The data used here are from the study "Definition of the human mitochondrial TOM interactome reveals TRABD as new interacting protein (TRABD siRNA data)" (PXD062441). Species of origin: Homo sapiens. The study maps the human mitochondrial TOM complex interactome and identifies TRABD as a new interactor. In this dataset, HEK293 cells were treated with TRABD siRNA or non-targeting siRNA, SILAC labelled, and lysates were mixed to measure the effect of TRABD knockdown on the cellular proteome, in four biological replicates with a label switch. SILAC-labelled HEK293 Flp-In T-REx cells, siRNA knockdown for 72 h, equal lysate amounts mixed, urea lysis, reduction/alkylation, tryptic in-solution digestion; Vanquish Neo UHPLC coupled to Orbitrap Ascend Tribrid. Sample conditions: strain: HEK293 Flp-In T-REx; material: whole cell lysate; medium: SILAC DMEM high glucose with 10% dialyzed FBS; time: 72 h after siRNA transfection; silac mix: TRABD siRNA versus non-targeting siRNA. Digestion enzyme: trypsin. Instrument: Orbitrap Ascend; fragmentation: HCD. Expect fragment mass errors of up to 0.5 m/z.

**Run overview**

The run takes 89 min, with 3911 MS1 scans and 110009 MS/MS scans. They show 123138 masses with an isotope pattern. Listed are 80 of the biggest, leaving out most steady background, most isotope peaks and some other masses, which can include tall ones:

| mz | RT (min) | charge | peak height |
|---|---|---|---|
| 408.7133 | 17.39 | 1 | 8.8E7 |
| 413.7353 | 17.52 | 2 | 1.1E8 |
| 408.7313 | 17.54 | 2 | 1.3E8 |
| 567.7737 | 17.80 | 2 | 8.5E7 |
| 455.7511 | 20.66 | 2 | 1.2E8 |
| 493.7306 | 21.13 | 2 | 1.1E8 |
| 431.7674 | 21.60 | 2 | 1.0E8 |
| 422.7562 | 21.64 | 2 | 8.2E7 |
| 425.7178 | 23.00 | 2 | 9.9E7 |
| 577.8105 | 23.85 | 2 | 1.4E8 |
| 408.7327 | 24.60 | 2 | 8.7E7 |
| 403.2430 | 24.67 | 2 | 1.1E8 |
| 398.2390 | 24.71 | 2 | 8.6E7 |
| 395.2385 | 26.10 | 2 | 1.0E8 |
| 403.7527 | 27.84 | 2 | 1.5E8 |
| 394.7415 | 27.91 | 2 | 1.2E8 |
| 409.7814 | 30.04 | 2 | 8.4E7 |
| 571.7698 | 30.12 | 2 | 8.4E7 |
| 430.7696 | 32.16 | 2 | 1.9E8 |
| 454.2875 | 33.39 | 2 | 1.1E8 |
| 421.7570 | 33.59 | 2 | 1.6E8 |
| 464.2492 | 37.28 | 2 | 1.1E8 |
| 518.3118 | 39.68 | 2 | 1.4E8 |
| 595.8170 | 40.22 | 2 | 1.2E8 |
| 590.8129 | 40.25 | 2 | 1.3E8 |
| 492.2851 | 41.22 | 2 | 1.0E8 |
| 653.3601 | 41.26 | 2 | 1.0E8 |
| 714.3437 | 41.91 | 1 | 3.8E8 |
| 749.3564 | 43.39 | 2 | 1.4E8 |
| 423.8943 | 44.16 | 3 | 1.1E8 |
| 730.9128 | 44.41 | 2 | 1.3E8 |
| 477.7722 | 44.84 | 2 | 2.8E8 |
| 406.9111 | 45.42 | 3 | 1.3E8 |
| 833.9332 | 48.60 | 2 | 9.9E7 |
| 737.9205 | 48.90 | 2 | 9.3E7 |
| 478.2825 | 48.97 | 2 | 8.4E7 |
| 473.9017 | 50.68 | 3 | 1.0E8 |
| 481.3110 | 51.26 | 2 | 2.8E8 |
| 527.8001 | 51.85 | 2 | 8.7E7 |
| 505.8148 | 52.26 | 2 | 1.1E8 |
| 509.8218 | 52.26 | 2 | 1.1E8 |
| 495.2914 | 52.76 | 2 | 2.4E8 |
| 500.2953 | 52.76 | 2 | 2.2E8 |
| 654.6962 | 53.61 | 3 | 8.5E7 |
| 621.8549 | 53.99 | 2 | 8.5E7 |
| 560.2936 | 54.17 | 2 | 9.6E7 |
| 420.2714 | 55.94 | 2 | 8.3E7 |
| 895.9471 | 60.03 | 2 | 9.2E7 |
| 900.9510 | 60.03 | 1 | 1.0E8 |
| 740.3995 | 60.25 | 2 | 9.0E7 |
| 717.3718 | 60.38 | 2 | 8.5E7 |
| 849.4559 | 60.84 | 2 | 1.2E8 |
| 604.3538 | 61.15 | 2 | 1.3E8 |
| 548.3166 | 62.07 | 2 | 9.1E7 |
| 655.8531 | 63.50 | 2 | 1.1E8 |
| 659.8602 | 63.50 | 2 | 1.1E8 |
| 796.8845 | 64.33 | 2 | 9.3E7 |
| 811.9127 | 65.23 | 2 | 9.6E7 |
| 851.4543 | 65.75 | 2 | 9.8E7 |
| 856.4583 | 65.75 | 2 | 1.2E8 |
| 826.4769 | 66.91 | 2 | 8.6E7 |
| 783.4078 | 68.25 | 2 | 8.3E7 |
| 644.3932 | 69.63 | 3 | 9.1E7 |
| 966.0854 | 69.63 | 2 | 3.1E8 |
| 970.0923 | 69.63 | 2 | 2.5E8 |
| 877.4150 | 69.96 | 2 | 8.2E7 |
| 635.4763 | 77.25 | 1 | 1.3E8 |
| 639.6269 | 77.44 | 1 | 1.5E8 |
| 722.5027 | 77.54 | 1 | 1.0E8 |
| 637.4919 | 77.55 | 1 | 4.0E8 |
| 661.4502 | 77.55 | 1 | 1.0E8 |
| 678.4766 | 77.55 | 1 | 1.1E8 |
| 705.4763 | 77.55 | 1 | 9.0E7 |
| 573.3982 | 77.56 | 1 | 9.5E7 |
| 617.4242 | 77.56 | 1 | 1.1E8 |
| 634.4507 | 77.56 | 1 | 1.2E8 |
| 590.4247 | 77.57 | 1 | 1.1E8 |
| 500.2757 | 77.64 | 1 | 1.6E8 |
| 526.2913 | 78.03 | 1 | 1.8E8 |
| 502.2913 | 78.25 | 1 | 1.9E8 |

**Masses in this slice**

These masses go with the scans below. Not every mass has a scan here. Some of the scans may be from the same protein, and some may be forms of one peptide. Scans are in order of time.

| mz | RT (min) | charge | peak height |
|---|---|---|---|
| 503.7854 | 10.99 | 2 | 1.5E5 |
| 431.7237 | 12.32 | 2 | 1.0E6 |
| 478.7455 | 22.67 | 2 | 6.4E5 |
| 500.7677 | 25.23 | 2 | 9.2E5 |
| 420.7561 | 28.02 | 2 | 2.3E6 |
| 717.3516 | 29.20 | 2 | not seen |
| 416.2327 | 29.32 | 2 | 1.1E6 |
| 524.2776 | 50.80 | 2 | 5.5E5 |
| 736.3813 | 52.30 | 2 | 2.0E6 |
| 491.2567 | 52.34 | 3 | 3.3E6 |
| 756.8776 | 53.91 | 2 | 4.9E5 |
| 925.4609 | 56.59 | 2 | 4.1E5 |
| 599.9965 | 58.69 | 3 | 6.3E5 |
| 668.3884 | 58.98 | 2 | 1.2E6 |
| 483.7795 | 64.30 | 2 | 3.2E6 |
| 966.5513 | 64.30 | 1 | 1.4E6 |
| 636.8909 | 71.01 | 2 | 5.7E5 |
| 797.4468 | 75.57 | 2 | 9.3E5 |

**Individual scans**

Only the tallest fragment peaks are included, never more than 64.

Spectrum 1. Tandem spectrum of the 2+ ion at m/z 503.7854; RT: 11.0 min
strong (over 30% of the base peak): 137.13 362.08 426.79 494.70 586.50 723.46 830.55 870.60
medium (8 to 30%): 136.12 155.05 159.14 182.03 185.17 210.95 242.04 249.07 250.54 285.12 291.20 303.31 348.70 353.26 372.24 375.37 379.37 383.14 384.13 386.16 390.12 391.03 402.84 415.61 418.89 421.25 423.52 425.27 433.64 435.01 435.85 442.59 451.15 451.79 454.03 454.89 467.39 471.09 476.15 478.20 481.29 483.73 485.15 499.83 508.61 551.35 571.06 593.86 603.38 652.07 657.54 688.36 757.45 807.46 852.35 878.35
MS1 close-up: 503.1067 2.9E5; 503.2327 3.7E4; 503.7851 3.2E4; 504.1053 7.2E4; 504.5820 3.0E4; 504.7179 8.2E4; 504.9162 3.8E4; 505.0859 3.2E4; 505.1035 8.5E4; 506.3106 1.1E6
Fragment matches: 155.05 is y1, 242.04 is y2, 386.16 is y4, 485.15 is y5, 586.50 is y6, 723.46 is y7, 362.08 is y7++, 870.60 is y8, 421.25 is b3, 137.13 is y1-H2O, 603.38 is b5-H2O, 426.79 is b8++ or y8-H2O++, 494.70 is p-H2O++
Match: K[Label:13C(6)15N(2)]FHTVSGSK[Label:13C(6)15N(2)]
Match confidence: 0.99
Competing matches: none
Source protein: Heterogeneous nuclear ribonucleoprotein A/B (HNRNPAB, Q99729)

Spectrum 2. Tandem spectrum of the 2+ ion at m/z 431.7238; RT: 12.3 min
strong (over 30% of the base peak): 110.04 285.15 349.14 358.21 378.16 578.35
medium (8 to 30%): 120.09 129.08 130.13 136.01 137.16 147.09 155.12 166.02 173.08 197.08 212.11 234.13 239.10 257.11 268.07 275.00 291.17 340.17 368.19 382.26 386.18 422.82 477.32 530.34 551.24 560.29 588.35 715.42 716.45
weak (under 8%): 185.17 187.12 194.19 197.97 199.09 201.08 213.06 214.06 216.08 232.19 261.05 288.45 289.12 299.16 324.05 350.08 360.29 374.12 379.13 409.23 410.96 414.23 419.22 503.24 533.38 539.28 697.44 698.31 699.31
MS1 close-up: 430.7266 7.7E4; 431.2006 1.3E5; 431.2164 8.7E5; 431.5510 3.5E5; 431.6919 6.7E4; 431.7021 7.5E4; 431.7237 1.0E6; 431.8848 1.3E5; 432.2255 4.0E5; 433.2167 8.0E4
Fragment matches: 147.09 is y1, 234.13 is y2, 291.17 is y3, 378.16 is y4, 477.32 is y5, 239.10 is y5++, 578.35 is y6, 715.42 is y7, 285.15 is b2, 386.18 is b3, 129.08 is y1-H2O, 216.08 is y2-H2O, 360.29 is y4-H2O, 560.29 is y6-H2O, 697.44 is y7-H2O, 349.14 is y7-H2O++, 368.19 is b3-H2O, 257.11 is a2, 358.21 is a3, 422.82 is p-H2O++, 110.04 is immonium H, 379.13 is y4 M+1
Match: FHTVSGSK
Match confidence: 0.99
Competing matches: none
Source protein: Heterogeneous nuclear ribonucleoprotein A/B (HNRNPAB, Q99729)

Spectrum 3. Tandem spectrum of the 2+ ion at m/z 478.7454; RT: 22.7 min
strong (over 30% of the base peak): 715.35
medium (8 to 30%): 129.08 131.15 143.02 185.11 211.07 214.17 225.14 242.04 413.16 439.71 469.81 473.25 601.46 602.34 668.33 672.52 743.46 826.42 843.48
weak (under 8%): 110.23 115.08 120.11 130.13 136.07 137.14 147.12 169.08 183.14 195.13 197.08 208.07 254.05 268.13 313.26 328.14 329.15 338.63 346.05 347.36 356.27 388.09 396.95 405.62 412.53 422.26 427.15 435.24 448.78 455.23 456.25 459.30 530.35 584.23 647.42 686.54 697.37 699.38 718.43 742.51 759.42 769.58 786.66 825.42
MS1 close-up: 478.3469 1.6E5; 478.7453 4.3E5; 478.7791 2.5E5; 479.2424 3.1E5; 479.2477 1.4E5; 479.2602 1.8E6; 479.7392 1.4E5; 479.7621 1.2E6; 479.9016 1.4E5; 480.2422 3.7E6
Fragment matches: 185.11 is y1, 313.26 is y2, 473.25 is y3, 602.34 is y4, 715.35 is y5, 843.48 is y6, 242.04 is b2, 455.23 is y3-H2O, 584.23 is y4-H2O, 697.37 is y5-H2O, 825.42 is y6-H2O, 826.42 is y6-NH3, 225.14 is b2-NH3, 214.17 is a2, 469.81 is p-H2O++
Match: LQLEC[Carbamidomethyl]QR[Label:13C(6)15N(4)]
Match confidence: 0.99
Competing matches: none
Source protein: Scaffold attachment factor B2 (SAFB2, Q14151)

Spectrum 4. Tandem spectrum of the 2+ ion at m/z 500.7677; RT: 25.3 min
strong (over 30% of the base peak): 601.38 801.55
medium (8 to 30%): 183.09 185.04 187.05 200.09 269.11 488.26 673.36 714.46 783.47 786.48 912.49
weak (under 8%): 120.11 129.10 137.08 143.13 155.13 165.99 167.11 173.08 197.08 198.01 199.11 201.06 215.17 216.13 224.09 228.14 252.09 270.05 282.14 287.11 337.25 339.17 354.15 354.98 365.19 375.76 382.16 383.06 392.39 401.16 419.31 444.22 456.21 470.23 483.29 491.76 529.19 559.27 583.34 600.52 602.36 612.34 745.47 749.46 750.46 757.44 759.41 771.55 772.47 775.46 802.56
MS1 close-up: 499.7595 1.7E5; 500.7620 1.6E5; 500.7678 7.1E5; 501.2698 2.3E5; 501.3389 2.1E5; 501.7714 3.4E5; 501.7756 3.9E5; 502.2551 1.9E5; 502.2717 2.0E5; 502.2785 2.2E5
Fragment matches: 185.04 is y1, 488.26 is y4, 601.38 is y5, 714.46 is y6, 801.55 is y7, 200.09 is b2, 287.11 is b3, 282.14 is y2-H2O, 470.23 is y4-H2O, 783.47 is y7-H2O, 912.49 is y8-NH3, 183.09 is b2-NH3, 269.11 is b3-H2O, 382.16 is b4-H2O, 673.36 is a7, 602.36 is y5 M+1, 802.56 is y7 M+1
Match: AQSLLSTDR[Label:13C(6)15N(4)]
Match confidence: 0.99
Competing matches: none
Source protein: 26S proteasome non-ATPase regulatory subunit 11 (PSMD11, O00231)

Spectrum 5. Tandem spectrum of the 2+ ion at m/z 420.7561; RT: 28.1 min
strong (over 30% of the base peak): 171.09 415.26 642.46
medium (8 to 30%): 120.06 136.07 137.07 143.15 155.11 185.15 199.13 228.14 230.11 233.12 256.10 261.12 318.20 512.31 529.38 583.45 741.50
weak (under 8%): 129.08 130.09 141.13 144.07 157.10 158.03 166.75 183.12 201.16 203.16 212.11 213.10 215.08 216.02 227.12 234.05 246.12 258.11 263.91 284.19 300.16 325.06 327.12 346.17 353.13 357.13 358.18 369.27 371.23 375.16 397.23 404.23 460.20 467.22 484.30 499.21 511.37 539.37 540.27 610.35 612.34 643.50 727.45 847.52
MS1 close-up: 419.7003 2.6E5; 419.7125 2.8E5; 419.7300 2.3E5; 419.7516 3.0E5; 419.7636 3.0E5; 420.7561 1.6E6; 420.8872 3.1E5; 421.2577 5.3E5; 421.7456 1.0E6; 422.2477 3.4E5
Fragment matches: 155.11 is y1, 415.26 is y3, 512.31 is y4, 583.45 is y5, 741.50 is y7, 371.23 is y7++, 171.09 is b2, 258.11 is b3, 137.07 is y1-H2O, 397.23 is y3-H2O, 143.15 is a2, 230.11 is a3, 120.06 is immonium F
Match: VASAPFLK[Label:13C(6)15N(2)]
Match confidence: 0.80
Competing matches: SLRLSHK 0.10
Different peptides fit this precursor.
Source protein: ATP-binding cassette sub-family A member 9 (ABCA9, Q8IUA7), if the peptide is right

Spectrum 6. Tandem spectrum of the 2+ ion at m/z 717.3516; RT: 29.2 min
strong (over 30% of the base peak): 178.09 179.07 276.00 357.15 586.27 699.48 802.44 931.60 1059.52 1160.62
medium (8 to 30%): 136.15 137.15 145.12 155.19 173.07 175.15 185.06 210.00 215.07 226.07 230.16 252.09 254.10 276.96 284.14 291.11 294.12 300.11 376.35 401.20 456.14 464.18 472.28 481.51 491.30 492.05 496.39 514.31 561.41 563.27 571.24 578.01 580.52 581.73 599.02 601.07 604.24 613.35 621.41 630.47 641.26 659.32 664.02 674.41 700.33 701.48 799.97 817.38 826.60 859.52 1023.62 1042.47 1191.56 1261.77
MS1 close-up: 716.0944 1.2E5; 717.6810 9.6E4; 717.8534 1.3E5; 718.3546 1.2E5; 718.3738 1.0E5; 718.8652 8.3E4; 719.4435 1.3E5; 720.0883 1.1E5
Fragment matches: 155.19 is y1, 254.10 is y2, 586.27 is y5, 802.44 is y7, 931.60 is y8, 1059.52 is y9, 1160.62 is y10, 1261.77 is y11, 173.07 is b2, 1042.47 is y9-NH3, 357.15 is b4-H2O, 145.12 is a2
Match: TATTQETDGFQVK[Label:13C(6)15N(2)]
Match confidence: 0.99
Competing matches: none
Source protein: SWI/SNF-related matrix-associated actin-dependent regulator of chromatin subfamily D member 1 (SMARCD1, Q96GM5)

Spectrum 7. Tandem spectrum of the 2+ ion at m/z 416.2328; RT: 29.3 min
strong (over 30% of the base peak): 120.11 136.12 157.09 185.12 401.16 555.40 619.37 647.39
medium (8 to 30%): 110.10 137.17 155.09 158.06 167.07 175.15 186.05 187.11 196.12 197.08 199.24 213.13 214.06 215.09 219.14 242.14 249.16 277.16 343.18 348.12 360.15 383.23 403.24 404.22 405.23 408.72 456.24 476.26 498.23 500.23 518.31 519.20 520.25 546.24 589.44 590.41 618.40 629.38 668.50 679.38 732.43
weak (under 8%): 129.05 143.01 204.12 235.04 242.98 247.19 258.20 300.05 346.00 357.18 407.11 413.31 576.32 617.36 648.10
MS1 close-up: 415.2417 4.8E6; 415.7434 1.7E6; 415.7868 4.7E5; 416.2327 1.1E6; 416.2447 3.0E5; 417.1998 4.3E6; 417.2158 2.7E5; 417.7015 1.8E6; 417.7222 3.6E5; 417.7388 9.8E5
Fragment matches: 300.05 is y2, 401.16 is y3, 500.23 is y4, 647.39 is y5, 383.23 is y3-H2O, 413.31 is b4-H2O, 629.38 is b6-H2O, 157.09 is a2, 167.07 is b2-H2O or y1-H2O, 185.12 is y1 or b2, 120.11 is immonium F
Match: AIFVTDR[Label:13C(6)15N(4)]
Match confidence: 0.99
Competing matches: none
Source protein: Unconventional myosin-Id (MYO1D, O94832)

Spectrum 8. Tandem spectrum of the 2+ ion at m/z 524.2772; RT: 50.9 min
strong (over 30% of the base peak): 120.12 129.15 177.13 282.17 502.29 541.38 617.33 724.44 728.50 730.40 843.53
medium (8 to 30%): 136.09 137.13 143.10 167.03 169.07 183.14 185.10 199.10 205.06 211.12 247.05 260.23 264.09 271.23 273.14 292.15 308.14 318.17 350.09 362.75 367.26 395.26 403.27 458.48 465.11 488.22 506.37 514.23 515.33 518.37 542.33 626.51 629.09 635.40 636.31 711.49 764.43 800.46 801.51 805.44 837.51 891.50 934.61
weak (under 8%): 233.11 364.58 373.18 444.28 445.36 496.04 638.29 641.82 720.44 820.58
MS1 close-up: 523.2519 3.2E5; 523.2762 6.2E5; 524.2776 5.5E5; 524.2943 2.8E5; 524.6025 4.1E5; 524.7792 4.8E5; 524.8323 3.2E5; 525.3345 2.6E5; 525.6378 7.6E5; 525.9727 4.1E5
Fragment matches: 185.10 is y1, 282.17 is y2, 502.29 is y4, 617.33 is y5, 730.40 is y6, 843.53 is y7, 496.04 is y8++, 205.06 is b2, 318.17 is b3, 167.03 is y1-H2O, 264.09 is y2-H2O, 177.13 is a2, 403.27 is a4, 515.33 is p-H2O++, 120.12 is immonium F, 136.09 is immonium Y
Match: GFLIDGYPR[Label:13C(6)15N(4)]
Match confidence: 0.99
Competing matches: none
Source protein: Adenylate kinase isoenzyme 1 (AK1, P00568) (or a close relative)

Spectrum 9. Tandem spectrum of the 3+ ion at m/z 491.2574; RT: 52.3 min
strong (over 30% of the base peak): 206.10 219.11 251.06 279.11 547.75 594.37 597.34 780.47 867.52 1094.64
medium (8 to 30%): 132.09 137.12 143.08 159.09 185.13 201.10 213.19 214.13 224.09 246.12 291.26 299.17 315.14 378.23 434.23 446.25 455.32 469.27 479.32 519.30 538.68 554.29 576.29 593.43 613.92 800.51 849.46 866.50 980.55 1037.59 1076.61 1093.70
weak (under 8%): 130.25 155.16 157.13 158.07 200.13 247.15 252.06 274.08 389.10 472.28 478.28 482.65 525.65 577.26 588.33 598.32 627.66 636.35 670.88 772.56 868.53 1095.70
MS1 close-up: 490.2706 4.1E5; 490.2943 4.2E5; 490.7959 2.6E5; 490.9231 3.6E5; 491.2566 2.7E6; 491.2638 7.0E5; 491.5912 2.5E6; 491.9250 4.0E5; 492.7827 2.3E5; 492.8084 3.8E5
Fragment matches: 155.16 is y1, 291.26 is y2, 479.32 is y4, 594.37 is y5, 780.47 is y6, 867.52 is y7, 434.23 is y7++, 980.55 is y8, 1037.59 is y9, 519.30 is y9++, 1094.64 is y10, 597.34 is y11++, 670.88 is y12++, 279.11 is b2, 137.12 is y1-H2O, 576.29 is y5-H2O, 849.46 is y7-H2O, 251.06 is a2, 378.23 is b3 or y3, 547.75 is b10++ or y10++, 1076.61 is y10-H2O or b10-H2O, 159.09 is immonium W, 868.53 is y7 M+1, 1095.70 is y10 M+1
Match: MFVGGLSWDTSK[Label:13C(6)15N(2)]K[Label:13C(6)15N(2)]
Match confidence: 0.99
Competing matches: none
Source protein: Heterogeneous nuclear ribonucleoprotein A/B (HNRNPAB, Q99729)

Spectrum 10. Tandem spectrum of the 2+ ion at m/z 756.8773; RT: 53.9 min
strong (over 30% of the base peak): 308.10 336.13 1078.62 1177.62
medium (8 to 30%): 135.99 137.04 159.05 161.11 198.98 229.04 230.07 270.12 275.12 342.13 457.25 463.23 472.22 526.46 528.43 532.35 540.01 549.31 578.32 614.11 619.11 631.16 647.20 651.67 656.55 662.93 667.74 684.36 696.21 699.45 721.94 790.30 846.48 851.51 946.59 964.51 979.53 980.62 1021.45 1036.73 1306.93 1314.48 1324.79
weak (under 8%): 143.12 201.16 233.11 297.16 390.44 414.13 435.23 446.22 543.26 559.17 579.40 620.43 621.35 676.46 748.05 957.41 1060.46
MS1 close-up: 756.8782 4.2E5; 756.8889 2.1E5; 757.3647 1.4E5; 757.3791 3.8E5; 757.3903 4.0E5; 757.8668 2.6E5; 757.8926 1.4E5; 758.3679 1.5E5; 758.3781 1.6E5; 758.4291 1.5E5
Relative to scan 9, the neutral mass is about 40.99 Da heavier. Shifted by that mass, divided by the ion's charge: that scan's y8 to 1021.45 (y9 here), y9 to 1078.62 (y10 here), y9++ to 540.01 (y10++ here).
Fragment matches: 275.12 is y2, 463.23 is y4, 578.32 is y5, 851.51 is y7, 964.51 is y8, 1021.45 is y9, 1078.62 is y10, 540.01 is y10++, 1177.62 is y11, 1324.79 is y12, 662.93 is y12++, 336.13 is b2, 435.23 is b3, 549.31 is b5, 446.22 is y4-NH3, 946.59 is y8-H2O, 1060.46 is y10-H2O, 161.11 is a1, 308.10 is a2, 748.05 is p-H2O++, 159.05 is immonium W, 579.40 is y5 M+1
Match: [Carbamidomethyl]-MFVGGLSWDTSKK
Match confidence: 0.85
Competing matches: M[Carbamidomethyl]FVGGLSWDTSKK 0.05
These differ only in where the modification sits.
Source protein: Heterogeneous nuclear ribonucleoprotein A/B (HNRNPAB, Q99729)

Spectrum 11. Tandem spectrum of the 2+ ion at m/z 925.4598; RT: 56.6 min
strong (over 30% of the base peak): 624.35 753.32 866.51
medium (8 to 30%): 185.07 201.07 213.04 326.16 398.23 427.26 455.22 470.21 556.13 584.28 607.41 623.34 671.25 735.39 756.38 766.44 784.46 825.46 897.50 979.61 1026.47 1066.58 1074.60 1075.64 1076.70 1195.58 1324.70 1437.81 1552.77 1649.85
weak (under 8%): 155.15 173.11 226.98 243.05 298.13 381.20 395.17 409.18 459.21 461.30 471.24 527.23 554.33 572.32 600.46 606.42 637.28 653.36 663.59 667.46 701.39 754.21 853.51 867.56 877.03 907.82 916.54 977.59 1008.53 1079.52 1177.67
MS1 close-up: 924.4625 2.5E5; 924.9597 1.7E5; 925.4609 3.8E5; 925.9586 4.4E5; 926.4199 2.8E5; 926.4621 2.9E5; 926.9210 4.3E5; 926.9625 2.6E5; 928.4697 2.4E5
Fragment matches: 155.15 is y1, 398.23 is y3, 527.23 is y4, 624.35 is y5, 753.32 is y6, 866.51 is y7, 979.61 is y8, 1066.58 is y9, 1195.58 is y10, 1324.70 is y11, 1437.81 is y12, 1552.77 is y13, 1649.85 is y14, 825.46 is y14++, 201.07 is b2, 298.13 is b3, 784.46 is b7, 381.20 is y3-NH3, 606.42 is y5-H2O, 607.41 is y5-NH3, 735.39 is y6-H2O, 1177.67 is y10-H2O, 395.17 is b4-H2O, 637.28 is b6-H2O, 766.44 is b7-H2O, 853.51 is b8-H2O, 1079.52 is b10-H2O, 173.11 is a2, 756.38 is a7, 916.54 is p-H2O++, 754.21 is y6 M+1, 867.56 is y7 M+1
Match: VTPDIEESLLEPENEK[Label:13C(6)15N(2)]
Match confidence: 0.99
Competing matches: none
Source protein: Scaffold attachment factor B2 (SAFB2, Q14151)

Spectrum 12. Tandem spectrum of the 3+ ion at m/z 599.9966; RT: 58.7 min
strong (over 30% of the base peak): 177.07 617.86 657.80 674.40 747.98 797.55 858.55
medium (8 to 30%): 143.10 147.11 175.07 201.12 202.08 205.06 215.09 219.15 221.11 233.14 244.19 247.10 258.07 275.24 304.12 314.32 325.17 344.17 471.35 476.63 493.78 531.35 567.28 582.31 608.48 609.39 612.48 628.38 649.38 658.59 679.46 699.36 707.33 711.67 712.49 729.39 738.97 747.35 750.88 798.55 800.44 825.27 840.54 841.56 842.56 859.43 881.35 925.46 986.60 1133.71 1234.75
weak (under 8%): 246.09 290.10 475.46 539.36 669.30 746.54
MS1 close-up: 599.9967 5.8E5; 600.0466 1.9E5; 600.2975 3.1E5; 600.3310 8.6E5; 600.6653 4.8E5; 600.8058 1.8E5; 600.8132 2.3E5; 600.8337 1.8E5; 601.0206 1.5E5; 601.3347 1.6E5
Fragment matches: 147.11 is y1, 275.24 is y2, 471.35 is y4, 729.39 is y6, 858.55 is y7, 986.60 is y8, 493.78 is y8++, 1133.71 is y9, 567.28 is y9++, 1234.75 is y10, 617.86 is y10++, 674.40 is y11++, 747.98 is y12++, 797.55 is y13++, 205.06 is b2, 304.12 is b3, 738.97 is y12-H2O++, 177.07 is a2, 859.43 is y7 M+1
Match: GFVFITFKEEEPVKK
Match confidence: 0.99
Competing matches: none
Source protein: Heterogeneous nuclear ribonucleoprotein A/B (HNRNPAB, Q99729)

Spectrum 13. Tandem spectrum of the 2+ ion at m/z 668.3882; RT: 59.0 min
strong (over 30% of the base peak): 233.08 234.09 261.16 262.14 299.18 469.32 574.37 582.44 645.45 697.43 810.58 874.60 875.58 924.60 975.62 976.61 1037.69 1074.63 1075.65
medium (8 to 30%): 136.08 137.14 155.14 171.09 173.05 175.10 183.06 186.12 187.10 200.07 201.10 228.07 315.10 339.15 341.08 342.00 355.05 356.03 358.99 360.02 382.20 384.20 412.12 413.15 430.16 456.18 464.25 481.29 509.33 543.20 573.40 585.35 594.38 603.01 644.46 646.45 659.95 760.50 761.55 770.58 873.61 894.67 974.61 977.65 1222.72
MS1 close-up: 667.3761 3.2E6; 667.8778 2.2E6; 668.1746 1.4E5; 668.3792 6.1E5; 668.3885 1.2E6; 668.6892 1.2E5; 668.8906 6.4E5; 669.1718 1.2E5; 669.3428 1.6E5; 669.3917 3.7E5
Fragment matches: 155.14 is y1, 382.20 is y3, 469.32 is y4, 582.44 is y5, 697.43 is y6, 810.58 is y7, 924.60 is y8, 1037.69 is y9, 1222.72 is y11, 171.09 is b2, 299.18 is b3, 137.14 is y1-H2O, 509.33 is b5-NH3
Match: LGQLNIDISNIK[Label:13C(6)15N(2)]
Match confidence: 0.99
Competing matches: none
Source protein: Glycerol kinase (GK, P32189)

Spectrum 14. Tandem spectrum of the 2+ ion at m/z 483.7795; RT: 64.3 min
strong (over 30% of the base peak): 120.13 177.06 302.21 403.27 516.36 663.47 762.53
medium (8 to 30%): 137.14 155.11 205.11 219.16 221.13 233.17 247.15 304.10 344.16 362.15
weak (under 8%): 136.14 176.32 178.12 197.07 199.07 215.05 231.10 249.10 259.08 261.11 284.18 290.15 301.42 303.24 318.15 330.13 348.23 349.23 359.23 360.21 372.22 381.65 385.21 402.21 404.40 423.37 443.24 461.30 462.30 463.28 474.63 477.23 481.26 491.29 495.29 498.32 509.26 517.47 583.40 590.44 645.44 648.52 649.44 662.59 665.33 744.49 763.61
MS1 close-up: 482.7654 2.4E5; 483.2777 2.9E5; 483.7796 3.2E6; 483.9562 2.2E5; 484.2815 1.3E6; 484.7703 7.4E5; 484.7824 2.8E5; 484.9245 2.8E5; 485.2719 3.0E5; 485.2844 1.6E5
Compared with scan 12, this peptide measures about 831.42 Da lighter. Recurring here: scan 12's b2 and b3. Shifted by that mass: that scan's y8 to 155.11 (y1 here), y9 to 302.21 (y2 here), y10 to 403.27 (y3 here).
Fragment matches: 155.11 is y1, 302.21 is y2, 403.27 is y3, 516.36 is y4, 663.47 is y5, 762.53 is y6, 205.11 is b2, 304.10 is b3, 137.14 is y1-H2O, 284.18 is y2-H2O, 385.21 is y3-H2O, 498.32 is y4-H2O, 645.44 is y5-H2O, 744.49 is y6-H2O, 177.06 is a2, 120.13 is immonium F, 404.40 is y3 M+1, 517.47 is y4 M+1, 763.61 is y6 M+1
Match: GFVFITFK[Label:13C(6)15N(2)]
Match confidence: 0.99
Competing matches: none
Source protein: Heterogeneous nuclear ribonucleoprotein A/B (HNRNPAB, Q99729)

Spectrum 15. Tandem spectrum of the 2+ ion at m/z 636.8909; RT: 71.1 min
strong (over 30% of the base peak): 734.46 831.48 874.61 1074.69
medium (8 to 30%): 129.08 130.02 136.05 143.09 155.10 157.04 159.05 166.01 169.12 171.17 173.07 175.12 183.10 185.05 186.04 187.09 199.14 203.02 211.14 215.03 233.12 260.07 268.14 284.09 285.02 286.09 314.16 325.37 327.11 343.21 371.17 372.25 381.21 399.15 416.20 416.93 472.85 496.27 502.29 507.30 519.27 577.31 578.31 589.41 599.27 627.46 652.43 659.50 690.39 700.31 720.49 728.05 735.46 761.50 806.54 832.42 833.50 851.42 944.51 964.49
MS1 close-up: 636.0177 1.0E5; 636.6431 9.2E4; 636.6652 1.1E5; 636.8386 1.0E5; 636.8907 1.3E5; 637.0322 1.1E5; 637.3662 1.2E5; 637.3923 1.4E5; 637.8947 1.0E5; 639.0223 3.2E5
Fragment matches: 690.39 is y6, 761.50 is y7, 874.61 is y8, 1074.69 is y10, 199.14 is b2, 286.09 is b3, 268.14 is b3-H2O, 171.17 is a2, 381.21 is b4-H2O or y7++
Match: VVSIIAELLSTK
Match confidence: 0.90
Competing matches: none
Source protein: Unconventional myosin-Id (MYO1D, O94832)

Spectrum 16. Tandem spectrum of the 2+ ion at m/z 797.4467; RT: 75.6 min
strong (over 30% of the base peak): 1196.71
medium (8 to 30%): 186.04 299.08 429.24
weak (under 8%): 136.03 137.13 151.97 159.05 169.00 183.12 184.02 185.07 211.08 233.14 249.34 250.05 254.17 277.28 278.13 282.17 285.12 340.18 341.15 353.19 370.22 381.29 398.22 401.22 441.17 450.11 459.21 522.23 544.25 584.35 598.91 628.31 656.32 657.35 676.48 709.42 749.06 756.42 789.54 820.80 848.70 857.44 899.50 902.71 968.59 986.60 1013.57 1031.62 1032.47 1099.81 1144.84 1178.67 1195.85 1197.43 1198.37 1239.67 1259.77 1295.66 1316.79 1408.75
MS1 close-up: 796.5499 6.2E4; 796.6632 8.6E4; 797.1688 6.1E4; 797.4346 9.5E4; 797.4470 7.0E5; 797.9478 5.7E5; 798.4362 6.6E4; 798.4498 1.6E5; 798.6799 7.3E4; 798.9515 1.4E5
Fragment matches: 185.07 is y1, 429.24 is y3, 544.25 is y4, 657.35 is y5, 756.42 is y6, 857.44 is y7, 986.60 is y8, 1196.71 is y10, 598.91 is y10++, 1295.66 is y11, 1408.75 is y12, 186.04 is b2, 299.08 is b3, 398.22 is b4, 968.59 is y8-H2O, 1178.67 is y10-H2O, 169.00 is b2-NH3, 282.17 is b3-NH3, 381.29 is b4-NH3, 370.22 is a4
Match: GQLVPLETVLDMLR[Label:13C(6)15N(4)]
Match confidence: 0.99
Competing matches: none
Source protein: Adenylate kinase isoenzyme 1 (AK1, P00568)

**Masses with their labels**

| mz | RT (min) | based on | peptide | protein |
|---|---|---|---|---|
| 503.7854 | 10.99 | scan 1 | K[Label:13C(6)15N(2)]FHTVSGSK[Label:13C(6)15N(2)] | HNRNPAB |
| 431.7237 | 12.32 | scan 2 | FHTVSGSK | HNRNPAB |
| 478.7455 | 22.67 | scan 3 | LQLEC[Carbamidomethyl]QR[Label:13C(6)15N(4)] | SAFB2 |
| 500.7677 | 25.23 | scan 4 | AQSLLSTDR[Label:13C(6)15N(4)] | PSMD11 |
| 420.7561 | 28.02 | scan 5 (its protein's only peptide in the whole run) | VASAPFLK[Label:13C(6)15N(2)] (uncertain) | ABCA9, if the peptide is right (rests on one peptide) |
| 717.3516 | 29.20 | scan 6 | TATTQETDGFQVK[Label:13C(6)15N(2)] | SMARCD1 |
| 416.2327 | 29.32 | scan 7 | AIFVTDR[Label:13C(6)15N(4)] | MYO1D |
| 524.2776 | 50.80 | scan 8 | GFLIDGYPR[Label:13C(6)15N(4)] | AK1 (or a close relative) |
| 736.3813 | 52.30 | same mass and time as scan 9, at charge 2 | MFVGGLSWDTSK[Label:13C(6)15N(2)]K[Label:13C(6)15N(2)] | HNRNPAB |
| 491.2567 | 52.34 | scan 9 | MFVGGLSWDTSK[Label:13C(6)15N(2)]K[Label:13C(6)15N(2)] | HNRNPAB |
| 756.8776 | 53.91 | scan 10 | [Carbamidomethyl]-MFVGGLSWDTSKK (site uncertain) | HNRNPAB |
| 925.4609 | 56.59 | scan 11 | VTPDIEESLLEPENEK[Label:13C(6)15N(2)] | SAFB2 |
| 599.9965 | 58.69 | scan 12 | GFVFITFKEEEPVKK | HNRNPAB |
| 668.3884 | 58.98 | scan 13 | LGQLNIDISNIK[Label:13C(6)15N(2)] | GK |
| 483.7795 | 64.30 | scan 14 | GFVFITFK[Label:13C(6)15N(2)] | HNRNPAB |
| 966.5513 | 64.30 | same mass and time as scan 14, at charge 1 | GFVFITFK[Label:13C(6)15N(2)] | HNRNPAB |
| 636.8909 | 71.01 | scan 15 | VVSIIAELLSTK | MYO1D |
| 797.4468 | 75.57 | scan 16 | GQLVPLETVLDMLR[Label:13C(6)15N(4)] | AK1 |

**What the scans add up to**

- Scans 1, 2, 9, 10, 12 and 14: 5 peptides of Heterogeneous nuclear ribonucleoprotein A/B (HNRNPAB, Q99729). These scans cover residues 71-83, 196-210 and 215-223 of its 332 residues.
- Scans 3 and 11: 2 peptides of Scaffold attachment factor B2 (SAFB2, Q14151). These scans cover residues 200-215 and 668-674 of its 953 residues.
- Scans 7 and 15: 2 peptides of Unconventional myosin-Id (MYO1D, O94832). These scans cover residues 296-307 and 876-882 of its 1006 residues.
- Scans 8 and 16: 2 peptides of Adenylate kinase isoenzyme 1 (AK1, P00568). These scans cover residues 64-77 and 89-97 of its 194 residues. 1 of the peptides could also come from a close relative.